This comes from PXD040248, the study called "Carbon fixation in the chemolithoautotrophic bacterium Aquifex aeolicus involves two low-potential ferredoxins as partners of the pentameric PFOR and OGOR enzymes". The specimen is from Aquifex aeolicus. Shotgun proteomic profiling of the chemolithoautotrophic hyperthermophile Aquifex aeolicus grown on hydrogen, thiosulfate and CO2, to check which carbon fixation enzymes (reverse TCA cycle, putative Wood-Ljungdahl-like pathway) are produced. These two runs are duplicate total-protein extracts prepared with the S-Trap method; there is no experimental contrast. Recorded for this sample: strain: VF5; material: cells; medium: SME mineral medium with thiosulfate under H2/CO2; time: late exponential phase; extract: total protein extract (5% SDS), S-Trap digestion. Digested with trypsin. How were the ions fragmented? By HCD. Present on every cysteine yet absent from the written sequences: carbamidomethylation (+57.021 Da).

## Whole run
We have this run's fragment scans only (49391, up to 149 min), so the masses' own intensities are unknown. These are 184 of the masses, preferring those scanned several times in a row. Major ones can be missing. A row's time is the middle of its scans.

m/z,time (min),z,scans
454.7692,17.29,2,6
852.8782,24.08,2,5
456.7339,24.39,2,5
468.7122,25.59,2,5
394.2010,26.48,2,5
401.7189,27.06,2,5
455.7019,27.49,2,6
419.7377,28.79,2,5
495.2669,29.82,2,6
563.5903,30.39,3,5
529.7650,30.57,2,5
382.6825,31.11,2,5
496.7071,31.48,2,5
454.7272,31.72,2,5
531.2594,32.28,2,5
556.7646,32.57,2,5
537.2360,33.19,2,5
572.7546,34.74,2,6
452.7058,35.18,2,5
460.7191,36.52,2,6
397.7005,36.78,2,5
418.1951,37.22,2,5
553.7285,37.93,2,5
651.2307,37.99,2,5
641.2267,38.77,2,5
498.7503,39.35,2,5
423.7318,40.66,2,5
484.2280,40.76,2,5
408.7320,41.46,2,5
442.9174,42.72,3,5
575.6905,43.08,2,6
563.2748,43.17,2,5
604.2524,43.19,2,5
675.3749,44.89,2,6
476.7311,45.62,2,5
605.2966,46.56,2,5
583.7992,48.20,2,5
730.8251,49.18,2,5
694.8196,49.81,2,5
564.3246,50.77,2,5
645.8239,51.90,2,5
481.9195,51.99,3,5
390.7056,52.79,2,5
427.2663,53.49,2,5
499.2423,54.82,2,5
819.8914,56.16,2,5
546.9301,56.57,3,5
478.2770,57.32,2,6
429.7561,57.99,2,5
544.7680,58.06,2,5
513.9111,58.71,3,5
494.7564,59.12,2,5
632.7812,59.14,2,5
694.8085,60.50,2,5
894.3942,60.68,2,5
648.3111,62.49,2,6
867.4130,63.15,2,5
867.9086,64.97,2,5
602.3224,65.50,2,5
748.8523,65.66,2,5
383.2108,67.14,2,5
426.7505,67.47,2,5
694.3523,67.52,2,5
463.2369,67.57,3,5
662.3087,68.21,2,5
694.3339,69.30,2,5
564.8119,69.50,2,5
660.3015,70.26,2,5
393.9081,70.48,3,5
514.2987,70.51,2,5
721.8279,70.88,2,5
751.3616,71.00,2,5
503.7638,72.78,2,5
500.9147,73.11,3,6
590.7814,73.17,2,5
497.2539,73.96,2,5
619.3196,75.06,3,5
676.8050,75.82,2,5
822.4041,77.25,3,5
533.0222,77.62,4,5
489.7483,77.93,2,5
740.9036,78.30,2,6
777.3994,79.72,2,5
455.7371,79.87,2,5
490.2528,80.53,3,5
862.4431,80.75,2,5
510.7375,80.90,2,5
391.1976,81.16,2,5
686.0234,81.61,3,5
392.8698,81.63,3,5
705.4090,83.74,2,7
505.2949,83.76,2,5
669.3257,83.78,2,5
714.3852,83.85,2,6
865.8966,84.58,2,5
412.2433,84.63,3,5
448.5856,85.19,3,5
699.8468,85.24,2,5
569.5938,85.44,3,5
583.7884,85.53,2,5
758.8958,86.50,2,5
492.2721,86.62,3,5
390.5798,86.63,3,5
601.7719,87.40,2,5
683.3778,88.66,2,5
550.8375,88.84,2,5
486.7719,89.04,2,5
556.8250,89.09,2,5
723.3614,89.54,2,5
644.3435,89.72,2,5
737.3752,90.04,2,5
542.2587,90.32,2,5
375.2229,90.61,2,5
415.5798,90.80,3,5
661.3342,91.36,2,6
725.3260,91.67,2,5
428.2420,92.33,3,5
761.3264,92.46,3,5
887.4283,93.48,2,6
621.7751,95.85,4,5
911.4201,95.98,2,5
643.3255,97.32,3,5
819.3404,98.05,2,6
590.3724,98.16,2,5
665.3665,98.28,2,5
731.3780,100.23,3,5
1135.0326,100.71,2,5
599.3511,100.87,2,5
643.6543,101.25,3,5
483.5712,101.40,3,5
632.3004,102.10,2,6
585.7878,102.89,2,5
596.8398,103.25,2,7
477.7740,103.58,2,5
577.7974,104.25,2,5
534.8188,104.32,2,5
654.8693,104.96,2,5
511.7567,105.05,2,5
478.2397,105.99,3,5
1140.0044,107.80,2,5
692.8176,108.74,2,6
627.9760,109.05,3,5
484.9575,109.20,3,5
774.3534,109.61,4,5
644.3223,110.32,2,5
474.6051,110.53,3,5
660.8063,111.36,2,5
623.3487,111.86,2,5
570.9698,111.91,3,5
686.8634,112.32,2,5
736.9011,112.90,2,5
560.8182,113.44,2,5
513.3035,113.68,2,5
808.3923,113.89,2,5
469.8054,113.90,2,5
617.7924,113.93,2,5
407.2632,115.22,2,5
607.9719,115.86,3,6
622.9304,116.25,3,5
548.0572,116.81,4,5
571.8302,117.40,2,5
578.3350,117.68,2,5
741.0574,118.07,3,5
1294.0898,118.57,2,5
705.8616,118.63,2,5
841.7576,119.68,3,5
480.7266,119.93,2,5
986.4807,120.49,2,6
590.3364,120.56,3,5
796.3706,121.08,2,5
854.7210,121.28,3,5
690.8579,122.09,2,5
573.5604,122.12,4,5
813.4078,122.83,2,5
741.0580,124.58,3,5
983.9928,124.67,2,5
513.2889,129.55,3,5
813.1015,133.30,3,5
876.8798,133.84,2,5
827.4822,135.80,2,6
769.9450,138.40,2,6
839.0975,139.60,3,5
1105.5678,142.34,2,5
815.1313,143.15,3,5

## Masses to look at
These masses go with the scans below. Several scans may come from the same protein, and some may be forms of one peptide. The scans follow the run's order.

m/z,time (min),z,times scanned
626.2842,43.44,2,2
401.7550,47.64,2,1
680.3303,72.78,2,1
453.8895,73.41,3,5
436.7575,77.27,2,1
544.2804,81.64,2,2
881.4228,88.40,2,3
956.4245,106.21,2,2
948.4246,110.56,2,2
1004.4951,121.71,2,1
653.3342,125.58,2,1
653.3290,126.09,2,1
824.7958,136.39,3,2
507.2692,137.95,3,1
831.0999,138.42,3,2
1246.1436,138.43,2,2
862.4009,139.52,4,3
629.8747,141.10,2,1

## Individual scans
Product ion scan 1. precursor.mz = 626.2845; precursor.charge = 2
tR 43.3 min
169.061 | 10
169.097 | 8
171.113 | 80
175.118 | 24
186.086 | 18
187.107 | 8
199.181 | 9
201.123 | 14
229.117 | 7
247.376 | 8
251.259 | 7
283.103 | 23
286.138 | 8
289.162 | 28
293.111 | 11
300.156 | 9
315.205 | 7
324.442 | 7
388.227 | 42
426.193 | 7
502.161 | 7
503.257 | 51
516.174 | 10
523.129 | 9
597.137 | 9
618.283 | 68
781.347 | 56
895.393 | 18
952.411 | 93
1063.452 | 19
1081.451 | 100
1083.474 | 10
Fragment ions: 175.118 y1 +R, 289.162 y2 +N, 388.227 y3 +V, 503.257 y4 +D, 618.283 y5 +D, 781.347 y6 +Y, 895.393 y7 +N, 952.411 y8 +G, 1081.451 y9 +E, 171.113 b2 +AV, 300.156 b3 +E, 1063.452 y9-H2O, 201.123 internal VE-CO, 229.117 internal VE, 286.138 internal VEG
Candidate sequences:
1. AVEGNYDDVNR | 99%

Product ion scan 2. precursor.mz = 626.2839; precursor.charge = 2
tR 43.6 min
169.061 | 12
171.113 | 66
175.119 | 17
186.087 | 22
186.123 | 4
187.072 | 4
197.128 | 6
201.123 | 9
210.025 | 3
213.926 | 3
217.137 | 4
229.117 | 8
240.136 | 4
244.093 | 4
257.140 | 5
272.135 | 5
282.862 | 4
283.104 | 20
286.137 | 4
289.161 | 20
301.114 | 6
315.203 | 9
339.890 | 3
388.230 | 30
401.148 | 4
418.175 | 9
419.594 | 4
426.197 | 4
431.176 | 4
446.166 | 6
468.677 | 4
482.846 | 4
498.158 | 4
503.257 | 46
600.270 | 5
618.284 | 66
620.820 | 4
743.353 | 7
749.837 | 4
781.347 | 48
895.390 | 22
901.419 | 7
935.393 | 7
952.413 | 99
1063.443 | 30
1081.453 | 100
The same precursor as scan 1 and at about the same time. Shared peaks include that scan's y2, y3, y4, y5, y6, y7, y8 and y9.
Fragment ions: 175.119 y1 +R, 289.161 y2 +N, 388.230 y3 +V, 503.257 y4 +D, 618.284 y5 +D, 781.347 y6 +Y, 895.390 y7 +N, 952.413 y8 +G, 1081.453 y9 +E, 171.113 b2 +AV, 272.135 y2-NH3, 600.270 y5-H2O, 935.393 y8-NH3, 1063.443 y9-H2O, 169.061 internal EG-H2O, 187.072 internal EG, 201.123 internal VE-CO, 229.117 internal VE, 283.104 internal EGN-H2O, 301.114 internal EGN
Candidate sequences:
1. AVEGNYDDVNR | 99%

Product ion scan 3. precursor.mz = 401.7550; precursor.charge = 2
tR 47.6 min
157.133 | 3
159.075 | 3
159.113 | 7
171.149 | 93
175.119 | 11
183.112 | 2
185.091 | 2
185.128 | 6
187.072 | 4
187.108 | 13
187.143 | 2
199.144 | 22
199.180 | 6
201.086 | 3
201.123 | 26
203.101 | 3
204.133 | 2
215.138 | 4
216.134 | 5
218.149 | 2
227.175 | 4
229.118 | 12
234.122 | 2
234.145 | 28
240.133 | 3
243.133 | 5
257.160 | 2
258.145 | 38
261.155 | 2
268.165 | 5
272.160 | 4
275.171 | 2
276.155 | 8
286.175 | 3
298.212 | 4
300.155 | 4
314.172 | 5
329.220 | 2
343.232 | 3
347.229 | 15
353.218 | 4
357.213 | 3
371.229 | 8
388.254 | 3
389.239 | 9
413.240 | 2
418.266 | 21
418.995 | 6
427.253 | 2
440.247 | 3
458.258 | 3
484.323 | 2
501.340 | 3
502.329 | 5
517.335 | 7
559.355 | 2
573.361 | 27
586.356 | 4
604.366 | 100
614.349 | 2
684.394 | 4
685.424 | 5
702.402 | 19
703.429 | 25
Fragment ions: 234.145 y2 +SK, 347.229 y3 +L, 418.266 y4 +A, 517.335 y5 +V, 604.366 y6 +S, 703.429 y7 +V, 199.144 b2 +VV, 286.175 b3 +S, 216.134 y2-H2O, 329.220 y3-H2O, 201.123 y4-NH3²⁺, 586.356 y6-H2O, 685.424 y7-H2O, 268.165 b3-H2O, 171.149 a2, 157.133 internal AL-CO, 159.113 internal VS-CO, 185.128 internal AL, 187.108 internal VS, 240.133 internal SVA-H2O, 258.145 internal SVA, 272.160 internal ALS, 357.213 internal VSVA, 371.229 internal SVAL
Candidate sequences:
1. VVSVALSK | 99%
Likely interfering peptide: VEALLEK/2 at m/z 401.24, with 229.118 b2, 276.155 y2, 300.155 b3, 389.239 y3, 413.240 b4, 573.361 y5, 702.402 y6

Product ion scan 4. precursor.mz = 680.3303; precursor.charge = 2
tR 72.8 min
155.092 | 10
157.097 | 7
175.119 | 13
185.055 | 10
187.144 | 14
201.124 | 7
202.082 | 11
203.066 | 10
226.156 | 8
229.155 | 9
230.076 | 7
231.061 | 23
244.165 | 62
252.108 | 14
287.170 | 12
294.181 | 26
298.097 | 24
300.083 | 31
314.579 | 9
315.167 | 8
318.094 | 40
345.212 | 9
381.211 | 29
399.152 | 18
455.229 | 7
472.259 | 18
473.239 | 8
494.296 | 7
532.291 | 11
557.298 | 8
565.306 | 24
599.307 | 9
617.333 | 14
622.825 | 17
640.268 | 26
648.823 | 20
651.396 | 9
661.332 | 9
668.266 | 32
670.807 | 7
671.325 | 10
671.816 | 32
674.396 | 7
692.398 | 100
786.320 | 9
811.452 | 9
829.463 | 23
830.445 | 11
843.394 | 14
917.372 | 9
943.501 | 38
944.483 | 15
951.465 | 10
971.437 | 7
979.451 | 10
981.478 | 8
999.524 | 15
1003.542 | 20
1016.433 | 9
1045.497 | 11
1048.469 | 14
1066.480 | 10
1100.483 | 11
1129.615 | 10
Fragment ions: 294.181 y2 +FK, 381.211 y3 +S, 494.296 y4 +L, 692.398 y6 +PT, 829.463 y7 +H, 943.501 y8 +N, 472.259 y8²⁺, 1129.615 y10 +SV, 565.306 y10²⁺, 622.825 y11²⁺ +D, 231.061 b2 +DD, 318.094 b3 +S, 668.266 b6 +VNH, 979.451 b9 +PTL, 1066.480 b10 +S, 674.396 y6-H2O, 811.452 y7-H2O, 300.083 b3-H2O, 399.152 b4-H2O, 1048.469 b10-H2O, 203.066 a2, 640.268 a6, 671.325 parent-H2O²⁺, 671.816 parent-NH3²⁺, 201.124 internal LS, 252.108 internal NH
Candidate sequences:
1. DDSVNHPTLSFK | 99%

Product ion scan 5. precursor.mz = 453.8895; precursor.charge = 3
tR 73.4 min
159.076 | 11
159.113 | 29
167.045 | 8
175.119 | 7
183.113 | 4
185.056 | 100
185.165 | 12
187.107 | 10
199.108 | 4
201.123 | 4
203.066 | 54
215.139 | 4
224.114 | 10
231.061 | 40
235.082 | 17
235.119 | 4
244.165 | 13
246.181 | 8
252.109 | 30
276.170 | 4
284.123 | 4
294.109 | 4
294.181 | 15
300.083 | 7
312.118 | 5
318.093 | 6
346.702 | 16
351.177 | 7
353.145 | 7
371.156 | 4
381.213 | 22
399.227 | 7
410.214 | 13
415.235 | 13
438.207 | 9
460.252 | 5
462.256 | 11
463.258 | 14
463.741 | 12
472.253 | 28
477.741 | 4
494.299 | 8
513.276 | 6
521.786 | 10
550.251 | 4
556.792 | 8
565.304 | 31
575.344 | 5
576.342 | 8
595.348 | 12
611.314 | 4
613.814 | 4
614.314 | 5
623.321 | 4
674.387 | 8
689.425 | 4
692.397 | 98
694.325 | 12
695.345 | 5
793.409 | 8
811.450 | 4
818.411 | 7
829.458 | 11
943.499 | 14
Same neutral mass as scan 4, at another charge. Shared peaks include that scan's y2, y3, y4, y6, y7, y8, y8²⁺ and y10²⁺.
Fragment ions: 294.181 y2 +FK, 381.213 y3 +S, 494.299 y4 +L, 595.348 y5 +T, 692.397 y6 +P, 346.702 y6²⁺, 829.458 y7 +H, 415.235 y7²⁺, 943.499 y8 +N, 472.253 y8²⁺, 521.786 y9²⁺ +V, 565.304 y10²⁺ +S, 231.061 b2 +DD, 318.093 b3 +S, 276.170 y2-H2O, 674.387 y6-H2O, 811.450 y7-H2O, 463.741 y8-NH3²⁺, 513.276 y9-NH3²⁺, 556.792 y10-NH3²⁺, 613.814 y11-H2O²⁺, 300.083 b3-H2O, 203.066 a2, 159.113 internal SV-CO, 183.113 internal LS-H2O, 187.107 internal SV, 199.108 internal PT, 201.123 internal LS, 215.139 internal TL, 224.114 internal NH-CO, 235.119 internal HP, 252.109 internal NH, 351.177 internal VNH, 438.207 internal SVNH, 614.314 y11-H2O²⁺ iso1
Candidate sequences:
1. DDSVNHPTLSFK | 99%

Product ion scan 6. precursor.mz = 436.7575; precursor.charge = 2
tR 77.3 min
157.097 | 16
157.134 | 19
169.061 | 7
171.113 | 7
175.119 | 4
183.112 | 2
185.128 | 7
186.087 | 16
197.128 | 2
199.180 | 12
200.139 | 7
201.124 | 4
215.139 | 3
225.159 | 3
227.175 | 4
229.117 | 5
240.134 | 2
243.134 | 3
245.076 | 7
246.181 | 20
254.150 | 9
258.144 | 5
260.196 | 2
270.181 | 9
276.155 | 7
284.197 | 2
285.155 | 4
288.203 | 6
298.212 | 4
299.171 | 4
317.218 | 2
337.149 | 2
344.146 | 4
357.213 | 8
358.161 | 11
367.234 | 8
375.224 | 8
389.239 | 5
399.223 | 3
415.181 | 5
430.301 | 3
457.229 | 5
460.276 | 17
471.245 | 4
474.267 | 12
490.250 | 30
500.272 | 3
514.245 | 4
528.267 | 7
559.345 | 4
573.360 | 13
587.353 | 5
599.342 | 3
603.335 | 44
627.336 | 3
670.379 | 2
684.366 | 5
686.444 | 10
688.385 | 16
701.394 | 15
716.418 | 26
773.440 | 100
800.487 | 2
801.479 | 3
Fragment ions: 246.181 y2 +VK, 375.224 y3 +E, 490.250 y4 +D, 603.335 y5 +I, 716.418 y6 +L, 773.440 y7 +G, 157.097 b2 +VG, 270.181 b3 +L, 627.336 b6 +IDE, 357.213 y3-H2O, 599.342 a6, 171.113 internal GL, 199.180 internal LI-CO, 201.124 internal ID-CO, 227.175 internal LI, 229.117 internal ID, 245.076 internal DE, 284.197 internal GLI, 344.146 internal DEV, 358.161 internal IDE, 399.223 internal GLID, 457.229 internal IDEV, 471.245 internal LIDE
Candidate sequences:
1. VGLIDEVK | 99%
Likely interfering peptide: ANLLALEK/2 at m/z 436.27, with 186.087 b2, 276.155 y2, 299.171 b3, 389.239 y3, 460.276 y4, 573.360 y5, 686.444 y6, 800.487 y7

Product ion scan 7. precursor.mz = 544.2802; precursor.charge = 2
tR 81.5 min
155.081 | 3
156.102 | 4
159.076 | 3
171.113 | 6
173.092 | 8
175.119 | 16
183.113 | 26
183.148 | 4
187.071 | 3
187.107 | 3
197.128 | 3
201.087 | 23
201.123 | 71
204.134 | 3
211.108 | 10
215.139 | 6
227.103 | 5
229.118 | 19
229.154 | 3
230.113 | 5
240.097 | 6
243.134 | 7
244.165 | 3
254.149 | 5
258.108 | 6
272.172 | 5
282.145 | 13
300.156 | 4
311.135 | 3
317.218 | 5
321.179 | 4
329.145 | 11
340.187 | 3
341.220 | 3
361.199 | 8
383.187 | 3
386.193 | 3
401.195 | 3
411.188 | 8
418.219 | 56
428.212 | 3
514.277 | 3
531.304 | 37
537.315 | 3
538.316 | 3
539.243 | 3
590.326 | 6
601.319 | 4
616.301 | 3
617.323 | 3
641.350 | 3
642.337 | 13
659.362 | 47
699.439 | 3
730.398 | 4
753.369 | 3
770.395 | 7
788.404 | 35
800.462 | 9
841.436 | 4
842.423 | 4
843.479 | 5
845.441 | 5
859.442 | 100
Fragment ions: 175.119 y1 +R, 361.199 y2 +W, 418.219 y3 +G, 531.304 y4 +L, 659.362 y5 +Q, 788.404 y6 +E, 859.442 y7 +A, 229.118 b2 +EV, 300.156 b3 +A, 401.195 y3-NH3, 514.277 y4-NH3, 642.337 y5-NH3, 770.395 y6-H2O, 386.193 y6-NH3²⁺, 841.436 y7-H2O, 842.423 y7-NH3, 211.108 b2-H2O, 282.145 b3-H2O, 411.188 b4-H2O, 539.243 b5-H2O, 201.123 a2, 171.113 internal VA, 173.092 internal AE-CO, 201.087 internal AE, 230.113 internal EQ-CO, 240.097 internal EQ-H2O, 258.108 internal EQ, 311.135 internal AEQ-H2O, 329.145 internal AEQ, 428.212 internal VAEQ
Candidate sequences:
1. EVAEQLGWR | 99%

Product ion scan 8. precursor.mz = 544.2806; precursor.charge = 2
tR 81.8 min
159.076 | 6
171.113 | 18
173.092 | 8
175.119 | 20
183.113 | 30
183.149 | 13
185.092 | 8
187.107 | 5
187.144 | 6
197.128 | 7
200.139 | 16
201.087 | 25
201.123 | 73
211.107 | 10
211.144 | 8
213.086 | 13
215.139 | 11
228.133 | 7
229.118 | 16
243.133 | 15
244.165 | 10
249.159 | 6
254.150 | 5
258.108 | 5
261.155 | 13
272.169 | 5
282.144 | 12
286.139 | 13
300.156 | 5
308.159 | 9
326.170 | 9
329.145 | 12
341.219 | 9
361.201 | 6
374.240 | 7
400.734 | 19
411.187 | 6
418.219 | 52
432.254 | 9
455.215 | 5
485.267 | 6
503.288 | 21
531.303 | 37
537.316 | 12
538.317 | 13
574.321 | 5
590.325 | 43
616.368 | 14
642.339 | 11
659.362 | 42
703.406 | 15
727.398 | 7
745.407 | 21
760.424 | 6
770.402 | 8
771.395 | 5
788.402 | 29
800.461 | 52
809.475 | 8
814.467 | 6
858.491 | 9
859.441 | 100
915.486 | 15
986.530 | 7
Same precursor as scan 7 and at about the same time. The peaks in common include scan 7's b3, y1, y2, y3, y4, y5, y6 and y7.
Fragment ions: 175.119 y1 +R, 361.201 y2 +W, 418.219 y3 +G, 531.303 y4 +L, 659.362 y5 +Q, 788.402 y6 +E, 859.441 y7 +A, 229.118 b2 +EV, 300.156 b3 +A, 642.339 y5-NH3, 211.107 b2-H2O, 282.144 b3-H2O, 411.187 b4-H2O, 201.123 a2, 171.113 internal VA, 173.092 internal AE-CO, 201.087 internal AE, 258.108 internal EQ, 329.145 internal AEQ
Candidate sequences:
1. EVAEQLGWR | 99%

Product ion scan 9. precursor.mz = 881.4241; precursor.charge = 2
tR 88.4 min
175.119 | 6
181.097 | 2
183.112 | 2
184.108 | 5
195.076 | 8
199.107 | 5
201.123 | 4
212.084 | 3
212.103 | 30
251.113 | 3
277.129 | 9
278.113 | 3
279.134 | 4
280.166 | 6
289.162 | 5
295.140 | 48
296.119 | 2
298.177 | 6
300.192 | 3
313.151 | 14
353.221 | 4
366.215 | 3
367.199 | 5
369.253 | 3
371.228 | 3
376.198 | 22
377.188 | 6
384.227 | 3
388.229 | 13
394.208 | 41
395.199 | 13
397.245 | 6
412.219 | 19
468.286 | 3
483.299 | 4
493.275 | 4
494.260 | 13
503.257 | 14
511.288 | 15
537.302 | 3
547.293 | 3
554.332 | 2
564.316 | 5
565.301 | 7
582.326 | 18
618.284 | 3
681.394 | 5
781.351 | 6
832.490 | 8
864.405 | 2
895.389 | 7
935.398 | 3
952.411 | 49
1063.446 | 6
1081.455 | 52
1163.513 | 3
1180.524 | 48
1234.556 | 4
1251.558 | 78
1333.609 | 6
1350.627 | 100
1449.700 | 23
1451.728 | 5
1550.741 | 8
Relative to scan 1, this peptide measures about 510.28 Da heavier. Recurring here: scan 1's y2, y3, y4, y5, y6, y7, y8 and y9. Moved by the same mass: that scan's b2 to 681.394 (b7 here).
Fragment ions: 175.119 y1 +R, 289.162 y2 +N, 388.229 y3 +V, 503.257 y4 +D, 618.284 y5 +D, 781.351 y6 +Y, 895.389 y7 +N, 952.411 y8 +G, 1081.455 y9 +E, 1180.524 y10 +V, 1251.558 y11 +A, 1350.627 y12 +V, 1449.700 y13 +V, 1550.741 y14 +T, 212.103 b2 +NP, 313.151 b3 +T, 412.219 b4 +V, 511.288 b5 +V, 582.326 b6 +A, 681.394 b7 +V, 1063.446 y9-H2O, 1333.609 y12-NH3, 195.076 b2-NH3, 295.140 b3-H2O, 394.208 b4-H2O, 493.275 b5-H2O, 494.260 b5-NH3, 564.316 b6-H2O, 565.301 b6-NH3, 184.108 a2, 384.227 a4, 554.332 a6, 181.097 internal PT-H2O, 183.112 internal TV-H2O, 199.107 internal PT, 201.123 internal TV, 278.113 internal NY, 280.166 internal PTV-H2O, 298.177 internal PTV, 300.192 internal TVV, 369.253 internal VVAV, 371.228 internal TVVA, 397.245 internal PTVV
Candidate sequences:
1. NPTVVAVEGNYDDVNR | 99%

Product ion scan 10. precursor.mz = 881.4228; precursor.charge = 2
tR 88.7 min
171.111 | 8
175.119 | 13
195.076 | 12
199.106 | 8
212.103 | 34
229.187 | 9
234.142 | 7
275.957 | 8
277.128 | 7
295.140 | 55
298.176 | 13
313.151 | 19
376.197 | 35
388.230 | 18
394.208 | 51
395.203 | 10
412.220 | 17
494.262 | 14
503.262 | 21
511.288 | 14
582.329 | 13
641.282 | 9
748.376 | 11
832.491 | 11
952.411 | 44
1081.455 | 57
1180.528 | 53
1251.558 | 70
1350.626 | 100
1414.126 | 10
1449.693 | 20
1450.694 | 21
Same precursor as scan 9 and at about the same time. The peaks in common include that scan's y3, y4, y8, y9, y10, y11, y12 and y13.
Fragment ions: 175.119 y1 +R, 388.230 y3 +VN, 503.262 y4 +D, 952.411 y8, 1081.455 y9 +E, 1180.528 y10 +V, 1251.558 y11 +A, 1350.626 y12 +V, 1449.693 y13 +V, 212.103 b2 +NP, 313.151 b3 +T, 412.220 b4 +V, 511.288 b5 +V, 582.329 b6 +A, 195.076 b2-NH3, 295.140 b3-H2O, 394.208 b4-H2O, 494.262 b5-NH3, 199.106 internal PT, 298.176 internal PTV, 1450.694 y13 iso1
Candidate sequences:
1. NPTVVAVEGNYDDVNR | 99%

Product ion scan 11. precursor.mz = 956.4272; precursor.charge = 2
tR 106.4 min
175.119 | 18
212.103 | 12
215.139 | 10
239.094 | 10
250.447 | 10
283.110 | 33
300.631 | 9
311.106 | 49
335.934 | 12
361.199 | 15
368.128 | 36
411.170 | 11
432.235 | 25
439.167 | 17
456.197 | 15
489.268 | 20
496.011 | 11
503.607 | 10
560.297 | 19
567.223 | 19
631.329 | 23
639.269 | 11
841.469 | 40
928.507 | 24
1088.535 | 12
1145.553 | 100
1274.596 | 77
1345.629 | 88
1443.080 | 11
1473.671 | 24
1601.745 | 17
Fragment ions: 175.119 y1 +R, 361.199 y2 +W, 432.235 y3 +A, 560.297 y4 +Q, 631.329 y5 +A, 841.469 y7 +PI, 928.507 y8 +S, 1088.535 y9 +C, 1145.553 y10 +G, 1274.596 y11 +E, 1345.629 y12 +A, 1473.671 y13 +Q, 1601.745 y15 +GA, 311.106 b2 +M(ox)Y, 368.128 b3 +G, 439.167 b4 +A, 567.223 b5 +Q, 283.110 a2, 411.170 a4
Candidate sequences:
1. M(ox)YGAQAEGCSPIAQAWR | 99%

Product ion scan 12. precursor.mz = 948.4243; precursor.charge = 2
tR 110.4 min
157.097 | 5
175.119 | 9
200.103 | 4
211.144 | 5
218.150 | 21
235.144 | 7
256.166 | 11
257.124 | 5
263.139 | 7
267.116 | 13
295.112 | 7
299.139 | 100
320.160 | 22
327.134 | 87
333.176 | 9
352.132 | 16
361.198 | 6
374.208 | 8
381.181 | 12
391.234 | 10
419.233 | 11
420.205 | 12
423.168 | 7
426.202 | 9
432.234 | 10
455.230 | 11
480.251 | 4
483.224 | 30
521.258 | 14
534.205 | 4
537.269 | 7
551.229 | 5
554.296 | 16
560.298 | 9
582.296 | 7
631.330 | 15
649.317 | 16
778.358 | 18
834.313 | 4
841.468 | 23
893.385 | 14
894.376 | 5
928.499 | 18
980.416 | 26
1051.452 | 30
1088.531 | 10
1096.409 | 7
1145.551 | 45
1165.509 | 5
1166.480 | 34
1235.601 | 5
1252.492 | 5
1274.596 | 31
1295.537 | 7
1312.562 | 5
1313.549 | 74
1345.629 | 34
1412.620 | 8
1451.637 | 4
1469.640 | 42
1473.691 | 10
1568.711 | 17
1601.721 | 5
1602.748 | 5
Compared with scan 11, the neutral mass is about 16.01 Da lighter. The peaks in common include that scan's y5, y7, y8, y9, y10, y11, y12 and y13. Shifted by that mass: scan 11's b3 to 352.132, b4 to 423.168, b5 to 551.229.
Fragment ions: 175.119 y1 +R, 361.198 y2 +W, 432.234 y3 +A, 560.298 y4 +Q, 631.330 y5 +A, 841.468 y7 +PI, 928.499 y8 +S, 1088.531 y9 +C, 1145.551 y10 +G, 1274.596 y11 +E, 1345.629 y12 +A, 1473.691 y13 +Q, 295.112 b2 +MY, 352.132 b3 +G, 423.168 b4 +A, 551.229 b5 +Q, 534.205 b5-NH3, 267.116 a2, 257.124 internal GAQ
Candidate sequences:
1. MYGAQAEGCSPIAQAWR | 90%

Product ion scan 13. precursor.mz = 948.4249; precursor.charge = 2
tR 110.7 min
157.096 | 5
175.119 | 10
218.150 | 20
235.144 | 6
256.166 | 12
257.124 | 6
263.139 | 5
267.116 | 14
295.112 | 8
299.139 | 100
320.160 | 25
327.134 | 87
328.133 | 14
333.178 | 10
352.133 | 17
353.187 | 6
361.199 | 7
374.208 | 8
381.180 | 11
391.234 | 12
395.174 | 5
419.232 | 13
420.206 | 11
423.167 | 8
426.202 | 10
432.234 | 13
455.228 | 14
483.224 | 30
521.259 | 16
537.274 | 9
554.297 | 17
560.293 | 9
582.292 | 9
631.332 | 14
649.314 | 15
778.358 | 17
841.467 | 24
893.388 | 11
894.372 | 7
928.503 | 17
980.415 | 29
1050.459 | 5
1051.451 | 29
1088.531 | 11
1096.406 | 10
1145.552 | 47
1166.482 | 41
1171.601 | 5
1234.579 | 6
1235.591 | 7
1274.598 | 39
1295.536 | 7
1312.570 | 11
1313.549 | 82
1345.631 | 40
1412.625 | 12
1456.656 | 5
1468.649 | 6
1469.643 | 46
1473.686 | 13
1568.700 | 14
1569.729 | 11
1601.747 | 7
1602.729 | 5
Same precursor as scan 12 and at about the same time. Shared peaks include scan 12's y5, y7, y8, y9, y10, y11, y12 and y13.
Fragment ions: 175.119 y1 +R, 361.199 y2 +W, 432.234 y3 +A, 560.293 y4 +Q, 631.332 y5 +A, 841.467 y7 +PI, 928.503 y8 +S, 1088.531 y9 +C, 1145.552 y10 +G, 1274.598 y11 +E, 1345.631 y12 +A, 1473.686 y13 +Q, 1601.747 y15 +GA, 295.112 b2 +MY, 352.133 b3 +G, 423.167 b4 +A, 1456.656 y13-NH3, 267.116 a2, 395.174 a4, 257.124 internal GAQ
Candidate sequences:
1. MYGAQAEGCSPIAQAWR | 90%

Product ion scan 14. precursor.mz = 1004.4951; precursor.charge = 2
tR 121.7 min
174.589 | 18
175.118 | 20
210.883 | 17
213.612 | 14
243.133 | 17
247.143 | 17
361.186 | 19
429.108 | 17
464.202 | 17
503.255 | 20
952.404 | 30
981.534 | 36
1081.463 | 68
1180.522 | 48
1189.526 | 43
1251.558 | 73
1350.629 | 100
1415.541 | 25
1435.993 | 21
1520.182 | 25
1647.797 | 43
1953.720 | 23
Relative to scan 9, this peptide measures about 246.14 Da heavier. Recurring here: scan 9's y1, y4, y8, y9, y10, y11 and y12.
Fragment ions: 175.118 y1 +R, 503.255 y4 +DVN, 952.404 y8, 1081.463 y9 +E, 1180.522 y10 +V, 1251.558 y11 +A, 1350.629 y12 +V, 1647.797 y15 +PTV, 247.143 b2 +VF, 361.186 b3 +N
Candidate sequences:
1. VFNPTVVAVEGNYDDVNR | 99%

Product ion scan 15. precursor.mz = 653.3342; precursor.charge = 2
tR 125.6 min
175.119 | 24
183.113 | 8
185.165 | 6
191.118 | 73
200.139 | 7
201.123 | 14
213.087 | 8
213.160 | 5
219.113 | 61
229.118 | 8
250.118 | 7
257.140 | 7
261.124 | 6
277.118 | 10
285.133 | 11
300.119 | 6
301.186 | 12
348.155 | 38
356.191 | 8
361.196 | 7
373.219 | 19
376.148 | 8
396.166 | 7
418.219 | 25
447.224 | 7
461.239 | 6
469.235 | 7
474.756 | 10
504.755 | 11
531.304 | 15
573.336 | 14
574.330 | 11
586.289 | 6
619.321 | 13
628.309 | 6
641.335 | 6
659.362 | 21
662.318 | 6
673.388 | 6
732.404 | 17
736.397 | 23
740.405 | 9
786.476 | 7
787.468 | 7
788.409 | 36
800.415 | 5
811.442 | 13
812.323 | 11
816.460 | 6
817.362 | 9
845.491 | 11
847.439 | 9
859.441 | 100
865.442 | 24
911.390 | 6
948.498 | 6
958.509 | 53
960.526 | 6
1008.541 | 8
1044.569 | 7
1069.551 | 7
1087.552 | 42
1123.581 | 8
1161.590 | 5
Against scan 8, the neutral mass is about 218.11 Da heavier. Recurring here: that scan's y1, y2, y3, y4, y5, y6 and y7. Moved by the same mass: that scan's b2 to 447.224 (b4 here).
Fragment ions: 175.119 y1 +R, 361.196 y2 +W, 418.219 y3 +G, 531.304 y4 +L, 659.362 y5 +Q, 788.409 y6 +E, 859.441 y7 +A, 958.509 y8 +V, 1087.552 y9 +E, 219.113 b2 +AF, 348.155 b3 +E, 447.224 b4 +V, 1069.551 y9-H2O, 191.118 a2, 201.123 internal EV-CO, 229.118 internal EV, 277.118 internal FE
Candidate sequences:
1. AFEVAEQLGWR | 99%

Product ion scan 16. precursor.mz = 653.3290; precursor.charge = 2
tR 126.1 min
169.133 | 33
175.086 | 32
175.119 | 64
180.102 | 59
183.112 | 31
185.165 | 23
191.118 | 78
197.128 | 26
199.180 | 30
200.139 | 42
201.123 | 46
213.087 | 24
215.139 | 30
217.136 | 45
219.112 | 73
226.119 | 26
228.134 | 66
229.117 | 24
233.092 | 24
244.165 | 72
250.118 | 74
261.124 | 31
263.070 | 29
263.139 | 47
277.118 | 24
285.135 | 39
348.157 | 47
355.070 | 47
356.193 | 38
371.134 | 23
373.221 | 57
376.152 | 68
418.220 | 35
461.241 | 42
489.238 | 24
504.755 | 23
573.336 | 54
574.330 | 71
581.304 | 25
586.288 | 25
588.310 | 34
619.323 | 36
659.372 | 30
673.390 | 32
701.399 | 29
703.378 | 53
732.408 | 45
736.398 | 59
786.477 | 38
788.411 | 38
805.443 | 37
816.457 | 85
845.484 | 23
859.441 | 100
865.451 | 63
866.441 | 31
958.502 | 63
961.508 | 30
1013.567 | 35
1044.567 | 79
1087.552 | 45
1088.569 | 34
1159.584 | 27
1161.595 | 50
The same precursor as scan 15. The peaks in common include scan 15's b3, y1, y3, y5, y6, y7, y8 and y9.
Fragment ions: 175.119 y1 +R, 418.220 y3 +GW, 659.372 y5 +QL, 788.411 y6 +E, 859.441 y7 +A, 958.502 y8 +V, 1087.552 y9 +E, 219.112 b2 +AF, 348.157 b3 +E, 191.118 a2
Candidate sequences:
1. AFEVAEQLGWR | 90%

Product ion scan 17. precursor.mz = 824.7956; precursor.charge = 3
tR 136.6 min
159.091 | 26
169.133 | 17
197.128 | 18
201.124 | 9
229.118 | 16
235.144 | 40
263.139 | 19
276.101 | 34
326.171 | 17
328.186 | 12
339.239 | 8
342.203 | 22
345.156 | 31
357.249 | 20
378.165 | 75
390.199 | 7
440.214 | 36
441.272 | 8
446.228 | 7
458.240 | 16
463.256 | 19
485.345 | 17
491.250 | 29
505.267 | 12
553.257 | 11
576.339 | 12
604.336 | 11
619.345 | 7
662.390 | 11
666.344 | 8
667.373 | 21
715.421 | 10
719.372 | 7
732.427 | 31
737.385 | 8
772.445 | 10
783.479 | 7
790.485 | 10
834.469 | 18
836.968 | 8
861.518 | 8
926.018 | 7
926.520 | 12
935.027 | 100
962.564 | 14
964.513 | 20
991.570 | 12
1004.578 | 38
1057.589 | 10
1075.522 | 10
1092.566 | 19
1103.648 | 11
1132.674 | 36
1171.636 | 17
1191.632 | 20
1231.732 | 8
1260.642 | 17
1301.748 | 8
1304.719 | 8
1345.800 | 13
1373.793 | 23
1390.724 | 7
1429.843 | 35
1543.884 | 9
Fragment ions: 485.345 y4, 790.485 y7 +GFT, 861.518 y8 +A, 962.564 y9 +T, 1132.674 y11 +GL, 1231.732 y12 +V, 1429.843 y14 +PT, 715.421 y14²⁺, 1543.884 y15 +N, 772.445 y15²⁺, 836.968 y16²⁺ +E, 935.027 y18²⁺ +PV, 991.570 y19²⁺ +L, 263.139 b2 +YV, 378.165 b3 +D, 491.250 b4 +L, 604.336 b5 +L, 926.018 y18-H2O²⁺, 926.520 y18-NH3²⁺, 235.144 a2, 463.256 a4, 576.339 a5, 169.133 internal PV-CO, 197.128 internal PV, 201.124 internal TV, 229.118 internal DL, 326.171 internal PVE, 328.186 internal VDL, 339.239 internal PLK, 342.203 internal DLL, 440.214 internal PVEN, 441.272 internal VDLL
Candidate sequences:
1. YVDLLPVENPTVGLTAGFTPLKK | 99%

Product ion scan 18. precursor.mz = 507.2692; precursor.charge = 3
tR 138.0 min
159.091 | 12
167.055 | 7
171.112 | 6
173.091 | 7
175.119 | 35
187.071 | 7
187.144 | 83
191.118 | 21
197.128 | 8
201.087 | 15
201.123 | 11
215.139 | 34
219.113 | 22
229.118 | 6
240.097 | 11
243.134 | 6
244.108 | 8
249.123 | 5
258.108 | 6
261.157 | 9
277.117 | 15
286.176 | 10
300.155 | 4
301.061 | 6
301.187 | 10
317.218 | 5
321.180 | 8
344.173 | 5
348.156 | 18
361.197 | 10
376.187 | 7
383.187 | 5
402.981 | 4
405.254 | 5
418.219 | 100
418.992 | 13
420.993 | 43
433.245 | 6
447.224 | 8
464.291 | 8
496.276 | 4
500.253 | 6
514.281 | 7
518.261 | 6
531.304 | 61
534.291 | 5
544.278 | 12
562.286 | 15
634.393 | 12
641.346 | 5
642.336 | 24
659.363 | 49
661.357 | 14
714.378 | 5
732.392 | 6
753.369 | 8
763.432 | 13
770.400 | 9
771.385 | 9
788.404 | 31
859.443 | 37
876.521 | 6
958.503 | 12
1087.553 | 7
Relative to scan 15, this peptide measures about 214.13 Da heavier. Recurring here: that scan's y2, y3, y4, y5, y6, y7, y8 and y9. Moved by the same mass: scan 15's b2 to 433.245 (b4 here), b3 to 562.286 (b5 here), b4 to 661.357 (b6 here).
Fragment ions: 175.119 y1 +R, 361.197 y2 +W, 418.219 y3 +G, 531.304 y4 +L, 659.363 y5 +Q, 788.404 y6 +E, 859.443 y7 +A, 958.503 y8 +V, 1087.553 y9 +E, 544.278 y9²⁺, 215.139 b2 +TL, 286.176 b3 +A, 433.245 b4 +F, 562.286 b5 +E, 661.357 b6 +V, 732.392 b7 +A, 344.173 y2-NH3, 514.281 y4-NH3, 642.336 y5-NH3, 770.400 y6-H2O, 771.385 y6-NH3, 197.128 b2-H2O, 714.378 b7-H2O, 187.144 a2, 534.291 a5, 171.112 internal VA, 173.091 internal AE-CO, 191.118 internal AF-CO, 201.087 internal AE, 201.123 internal EV-CO, 219.113 internal AF, 229.118 internal EV, 240.097 internal EQ-H2O, 244.108 internal GW, 249.123 internal FE-CO, 258.108 internal EQ, 277.117 internal FE, 300.155 internal EVA, 348.156 internal AFE, 376.187 internal FEV, 447.224 internal AFEV, 159.091 imm. W
Candidate sequences:
1. TLAFEVAEQLGWR | 99%

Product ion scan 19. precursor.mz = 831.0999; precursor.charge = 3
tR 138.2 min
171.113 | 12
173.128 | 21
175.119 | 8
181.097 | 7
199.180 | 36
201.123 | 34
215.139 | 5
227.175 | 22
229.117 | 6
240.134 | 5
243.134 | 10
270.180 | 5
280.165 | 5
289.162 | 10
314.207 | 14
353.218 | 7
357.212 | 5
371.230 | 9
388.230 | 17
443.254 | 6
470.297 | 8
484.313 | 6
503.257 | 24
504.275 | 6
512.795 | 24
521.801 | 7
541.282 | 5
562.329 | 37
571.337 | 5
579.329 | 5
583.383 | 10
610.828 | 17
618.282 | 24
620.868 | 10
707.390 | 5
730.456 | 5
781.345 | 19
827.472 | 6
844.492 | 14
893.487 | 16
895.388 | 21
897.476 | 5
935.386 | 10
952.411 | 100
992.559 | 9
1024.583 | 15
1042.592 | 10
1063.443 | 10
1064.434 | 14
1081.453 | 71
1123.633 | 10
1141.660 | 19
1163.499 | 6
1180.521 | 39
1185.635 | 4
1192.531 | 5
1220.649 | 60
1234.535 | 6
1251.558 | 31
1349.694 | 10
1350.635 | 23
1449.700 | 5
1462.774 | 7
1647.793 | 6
Compared with scan 14, this peptide measures about 483.30 Da heavier. Shared peaks include that scan's y1, y4, y8, y9, y10, y11, y12 and y15. Shifted by that mass: scan 14's b2 to 730.456 (b7 here), b3 to 844.492 (b8 here).
Fragment ions: 175.119 y1 +R, 289.162 y2 +N, 388.230 y3 +V, 503.257 y4 +D, 618.282 y5 +D, 781.345 y6 +Y, 895.388 y7 +N, 952.411 y8 +G, 1081.453 y9 +E, 1180.521 y10 +V, 1251.558 y11 +A, 1350.635 y12 +V, 1449.700 y13 +V, 1647.793 y15 +PT, 227.175 b2 +II, 371.230 b4 +GS, 484.313 b5 +L, 583.383 b6 +V, 730.456 b7 +F, 844.492 b8 +N, 1042.592 b10 +PT, 1141.660 b11 +V, 935.386 y8-NH3, 1063.443 y9-H2O, 1064.434 y9-NH3, 1163.499 y10-NH3, 1234.535 y11-NH3, 353.218 b4-H2O, 827.472 b8-NH3, 1024.583 b10-H2O, 199.180 a2, 171.113 internal IG, 173.128 internal SL-CO, 201.123 internal SL, 229.117 internal VE, 270.180 internal VVA, 357.212 internal GSLV
Candidate sequences:
1. IIGSLVFNPTVVAVEGNYDDVNR | 99%

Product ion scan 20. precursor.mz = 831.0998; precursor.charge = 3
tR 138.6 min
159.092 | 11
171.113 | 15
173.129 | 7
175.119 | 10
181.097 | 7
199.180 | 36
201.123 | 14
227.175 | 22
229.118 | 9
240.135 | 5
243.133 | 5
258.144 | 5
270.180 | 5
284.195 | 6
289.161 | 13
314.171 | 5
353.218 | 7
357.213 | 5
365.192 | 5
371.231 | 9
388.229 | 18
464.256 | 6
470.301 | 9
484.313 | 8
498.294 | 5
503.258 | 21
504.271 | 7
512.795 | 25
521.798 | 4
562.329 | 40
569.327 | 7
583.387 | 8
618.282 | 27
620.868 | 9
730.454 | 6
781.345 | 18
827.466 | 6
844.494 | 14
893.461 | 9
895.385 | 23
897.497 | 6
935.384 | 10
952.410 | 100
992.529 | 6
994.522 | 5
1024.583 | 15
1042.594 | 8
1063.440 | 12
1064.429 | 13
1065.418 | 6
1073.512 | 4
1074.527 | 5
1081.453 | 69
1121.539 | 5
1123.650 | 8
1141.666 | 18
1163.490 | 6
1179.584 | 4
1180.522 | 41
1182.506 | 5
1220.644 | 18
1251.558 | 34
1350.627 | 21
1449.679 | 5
The same precursor as scan 19 and at about the same time. Shared peaks include that scan's y5, y6, y7, y8, y9, y10, y11 and y12.
Fragment ions: 175.119 y1 +R, 289.161 y2 +N, 388.229 y3 +V, 503.258 y4 +D, 618.282 y5 +D, 781.345 y6 +Y, 895.385 y7 +N, 952.410 y8 +G, 1081.453 y9 +E, 1180.522 y10 +V, 1251.558 y11 +A, 1350.627 y12 +V, 227.175 b2 +II, 284.195 b3 +G, 371.231 b4 +S, 484.313 b5 +L, 583.387 b6 +V, 730.454 b7 +F, 844.494 b8 +N, 1042.594 b10 +PT, 1141.666 b11 +V, 935.384 y8-NH3, 1063.440 y9-H2O, 1064.429 y9-NH3, 1163.490 y10-NH3, 353.218 b4-H2O, 827.466 b8-NH3, 1024.583 b10-H2O, 1123.650 b11-H2O, 199.180 a2, 171.113 internal IG, 173.129 internal SL-CO, 201.123 internal SL, 229.118 internal VE, 240.135 internal IGS-H2O, 258.144 internal IGS, 270.180 internal VVA, 357.213 internal GSLV
Candidate sequences:
1. IIGSLVFNPTVVAVEGNYDDVNR | 99%

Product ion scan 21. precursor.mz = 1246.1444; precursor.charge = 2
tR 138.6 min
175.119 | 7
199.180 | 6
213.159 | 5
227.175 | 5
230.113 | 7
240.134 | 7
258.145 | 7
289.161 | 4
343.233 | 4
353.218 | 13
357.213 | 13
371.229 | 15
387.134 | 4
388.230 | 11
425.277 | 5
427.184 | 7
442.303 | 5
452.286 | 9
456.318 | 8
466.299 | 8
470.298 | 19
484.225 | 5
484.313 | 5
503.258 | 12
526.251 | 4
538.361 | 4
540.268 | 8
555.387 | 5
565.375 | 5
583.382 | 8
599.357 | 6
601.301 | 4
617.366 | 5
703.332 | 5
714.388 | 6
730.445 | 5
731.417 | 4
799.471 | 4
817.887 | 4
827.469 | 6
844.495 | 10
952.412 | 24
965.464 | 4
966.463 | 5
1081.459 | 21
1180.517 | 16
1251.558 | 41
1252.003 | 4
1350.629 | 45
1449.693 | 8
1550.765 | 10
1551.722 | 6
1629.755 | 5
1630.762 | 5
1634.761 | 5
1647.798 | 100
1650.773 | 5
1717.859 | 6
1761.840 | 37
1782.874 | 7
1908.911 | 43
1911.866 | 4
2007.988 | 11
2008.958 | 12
Same neutral mass as scan 20, in a different charge state and at about the same time. Shared peaks include that scan's y2, y3, y4, y8, y9, y10, y11 and y12.
Fragment ions: 175.119 y1 +R, 289.161 y2 +N, 388.230 y3 +V, 503.258 y4 +D, 952.412 y8, 1081.459 y9 +E, 1180.517 y10 +V, 1251.558 y11 +A, 1350.629 y12 +V, 1449.693 y13 +V, 1647.798 y15 +PT, 1761.840 y16 +N, 1908.911 y17 +F, 2007.988 y18 +V, 227.175 b2 +II, 371.229 b4 +GS, 484.313 b5 +L, 583.382 b6 +V, 730.445 b7 +F, 844.495 b8 +N, 1630.762 y15-NH3, 353.218 b4-H2O, 466.299 b5-H2O, 565.375 b6-H2O, 827.469 b8-NH3, 199.180 a2, 343.233 a4, 456.318 a5, 555.387 a6, 213.159 internal LV, 240.134 internal IGS-H2O, 258.145 internal IGS, 357.213 internal GSLV
Candidate sequences:
1. IIGSLVFNPTVVAVEGNYDDVNR | 99%

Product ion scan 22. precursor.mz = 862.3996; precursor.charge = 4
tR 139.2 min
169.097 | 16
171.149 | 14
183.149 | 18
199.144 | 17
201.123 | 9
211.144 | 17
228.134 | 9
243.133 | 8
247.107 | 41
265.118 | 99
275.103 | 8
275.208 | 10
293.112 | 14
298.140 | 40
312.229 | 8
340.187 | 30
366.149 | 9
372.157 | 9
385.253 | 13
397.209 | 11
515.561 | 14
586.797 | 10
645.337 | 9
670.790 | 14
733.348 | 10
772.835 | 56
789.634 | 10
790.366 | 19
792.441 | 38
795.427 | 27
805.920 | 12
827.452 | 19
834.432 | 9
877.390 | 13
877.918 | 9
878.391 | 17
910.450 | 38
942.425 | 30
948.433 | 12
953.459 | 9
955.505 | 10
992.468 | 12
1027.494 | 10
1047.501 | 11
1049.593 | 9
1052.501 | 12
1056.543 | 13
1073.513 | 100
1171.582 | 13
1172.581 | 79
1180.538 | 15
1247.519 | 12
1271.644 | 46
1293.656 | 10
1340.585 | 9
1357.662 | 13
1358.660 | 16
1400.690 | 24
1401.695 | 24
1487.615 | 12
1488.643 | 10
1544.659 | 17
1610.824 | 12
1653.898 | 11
Fragment ions: 275.208 y2 +KK, 795.427 y6, 910.450 y7 +D, 1073.513 y8 +Y, 1172.581 y9 +V, 586.797 y9²⁺, 1271.644 y10 +V, 1400.690 y11 +E, 1610.824 y13 +PL, 805.920 y13²⁺, 834.432 y14²⁺ +G, 293.112 b2 +EY, 1052.501 y17-H2O²⁺, 275.103 b2-H2O, 372.157 b3-H2O, 265.118 a2, 298.140 internal PAE, 340.187 internal EPI, 397.209 internal GPLE, 645.337 internal PAEPIH, 1401.695 y11 iso1
Candidate sequences:
1. EYPAEPIHVCEFCFGPLEVVYDYDEIKK | 90%

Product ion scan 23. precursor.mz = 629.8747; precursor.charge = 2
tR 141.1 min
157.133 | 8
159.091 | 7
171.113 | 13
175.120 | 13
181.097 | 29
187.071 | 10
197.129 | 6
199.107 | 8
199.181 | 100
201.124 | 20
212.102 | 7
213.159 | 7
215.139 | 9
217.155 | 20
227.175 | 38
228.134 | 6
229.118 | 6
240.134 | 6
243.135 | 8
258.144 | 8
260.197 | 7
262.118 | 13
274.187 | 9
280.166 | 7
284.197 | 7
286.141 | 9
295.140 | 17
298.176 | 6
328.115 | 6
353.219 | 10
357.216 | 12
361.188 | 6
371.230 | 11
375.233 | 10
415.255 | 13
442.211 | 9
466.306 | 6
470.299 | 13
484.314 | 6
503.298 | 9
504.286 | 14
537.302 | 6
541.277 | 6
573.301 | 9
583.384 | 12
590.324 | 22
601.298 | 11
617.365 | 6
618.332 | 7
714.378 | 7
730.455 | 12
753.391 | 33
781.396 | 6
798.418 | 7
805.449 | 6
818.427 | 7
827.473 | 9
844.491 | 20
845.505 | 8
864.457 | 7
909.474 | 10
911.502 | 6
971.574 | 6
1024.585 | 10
Relative to scan 21, the neutral mass is about 1232.54 Da lighter. The peaks in common include scan 21's b2, b4, b5, b6, b7 and b8. Shifted by that mass: scan 21's y13 to 217.155 (y2 here), y15 to 415.255 (y4 here).
Fragment ions: 217.155 y2 +VV, 415.255 y4 +PT, 227.175 b2 +II, 284.197 b3 +G, 371.230 b4 +S, 484.314 b5 +L, 583.384 b6 +V, 730.455 b7 +F, 844.491 b8 +N, 353.219 b4-H2O, 466.306 b5-H2O, 827.473 b8-NH3, 1024.585 b10-H2O, 199.181 a2, 240.134 internal IGS-H2O, 258.144 internal IGS, 280.166 internal PTV-H2O, 298.176 internal PTV, 357.216 internal GSLV, 361.188 internal VFN
Candidate sequences:
1. IIGSLVFNPTVV | 99%

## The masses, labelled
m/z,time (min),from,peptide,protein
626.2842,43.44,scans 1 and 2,AVEGNYDDVNR,thrC1
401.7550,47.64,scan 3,VVSVALSK,thrC1
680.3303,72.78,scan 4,DDSVNHPTLSFK,thrC1
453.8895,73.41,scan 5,DDSVNHPTLSFK,thrC1
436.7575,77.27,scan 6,VGLIDEVK,thrC1
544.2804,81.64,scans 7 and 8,EVAEQLGWR,thrC1
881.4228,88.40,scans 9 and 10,NPTVVAVEGNYDDVNR,thrC1
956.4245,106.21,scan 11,M(ox)YGAQAEGCSPIAQAWR,thrC1
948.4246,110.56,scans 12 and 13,MYGAQAEGCSPIAQAWR,thrC1
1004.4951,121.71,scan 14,VFNPTVVAVEGNYDDVNR,thrC1
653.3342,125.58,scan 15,AFEVAEQLGWR,thrC1
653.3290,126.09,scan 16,AFEVAEQLGWR,thrC1
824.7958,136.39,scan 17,YVDLLPVENPTVGLTAGFTPLKK,thrC1
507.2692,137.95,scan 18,TLAFEVAEQLGWR,thrC1
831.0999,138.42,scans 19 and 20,IIGSLVFNPTVVAVEGNYDDVNR,thrC1
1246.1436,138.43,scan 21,IIGSLVFNPTVVAVEGNYDDVNR,thrC1
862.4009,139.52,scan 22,EYPAEPIHVCEFCFGPLEVVYDYDEIKK,thrC1
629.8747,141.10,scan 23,IIGSLVFNPTVV,thrC1

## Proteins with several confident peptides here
- Scans 1, 2, 3, 4, 5, 6, 7, 8, 9, 10, 11, 12, 13, 14, 15, 16, 17, 18, 19, 20, 21, 22 and 23: 14 peptides of Threonine synthase (thrC1, O66864). These scans cover residues 15-42, 59-81, 98-109, 112-119, 164-186, 214-226, 254-261 and 264-280 of its 409 residues.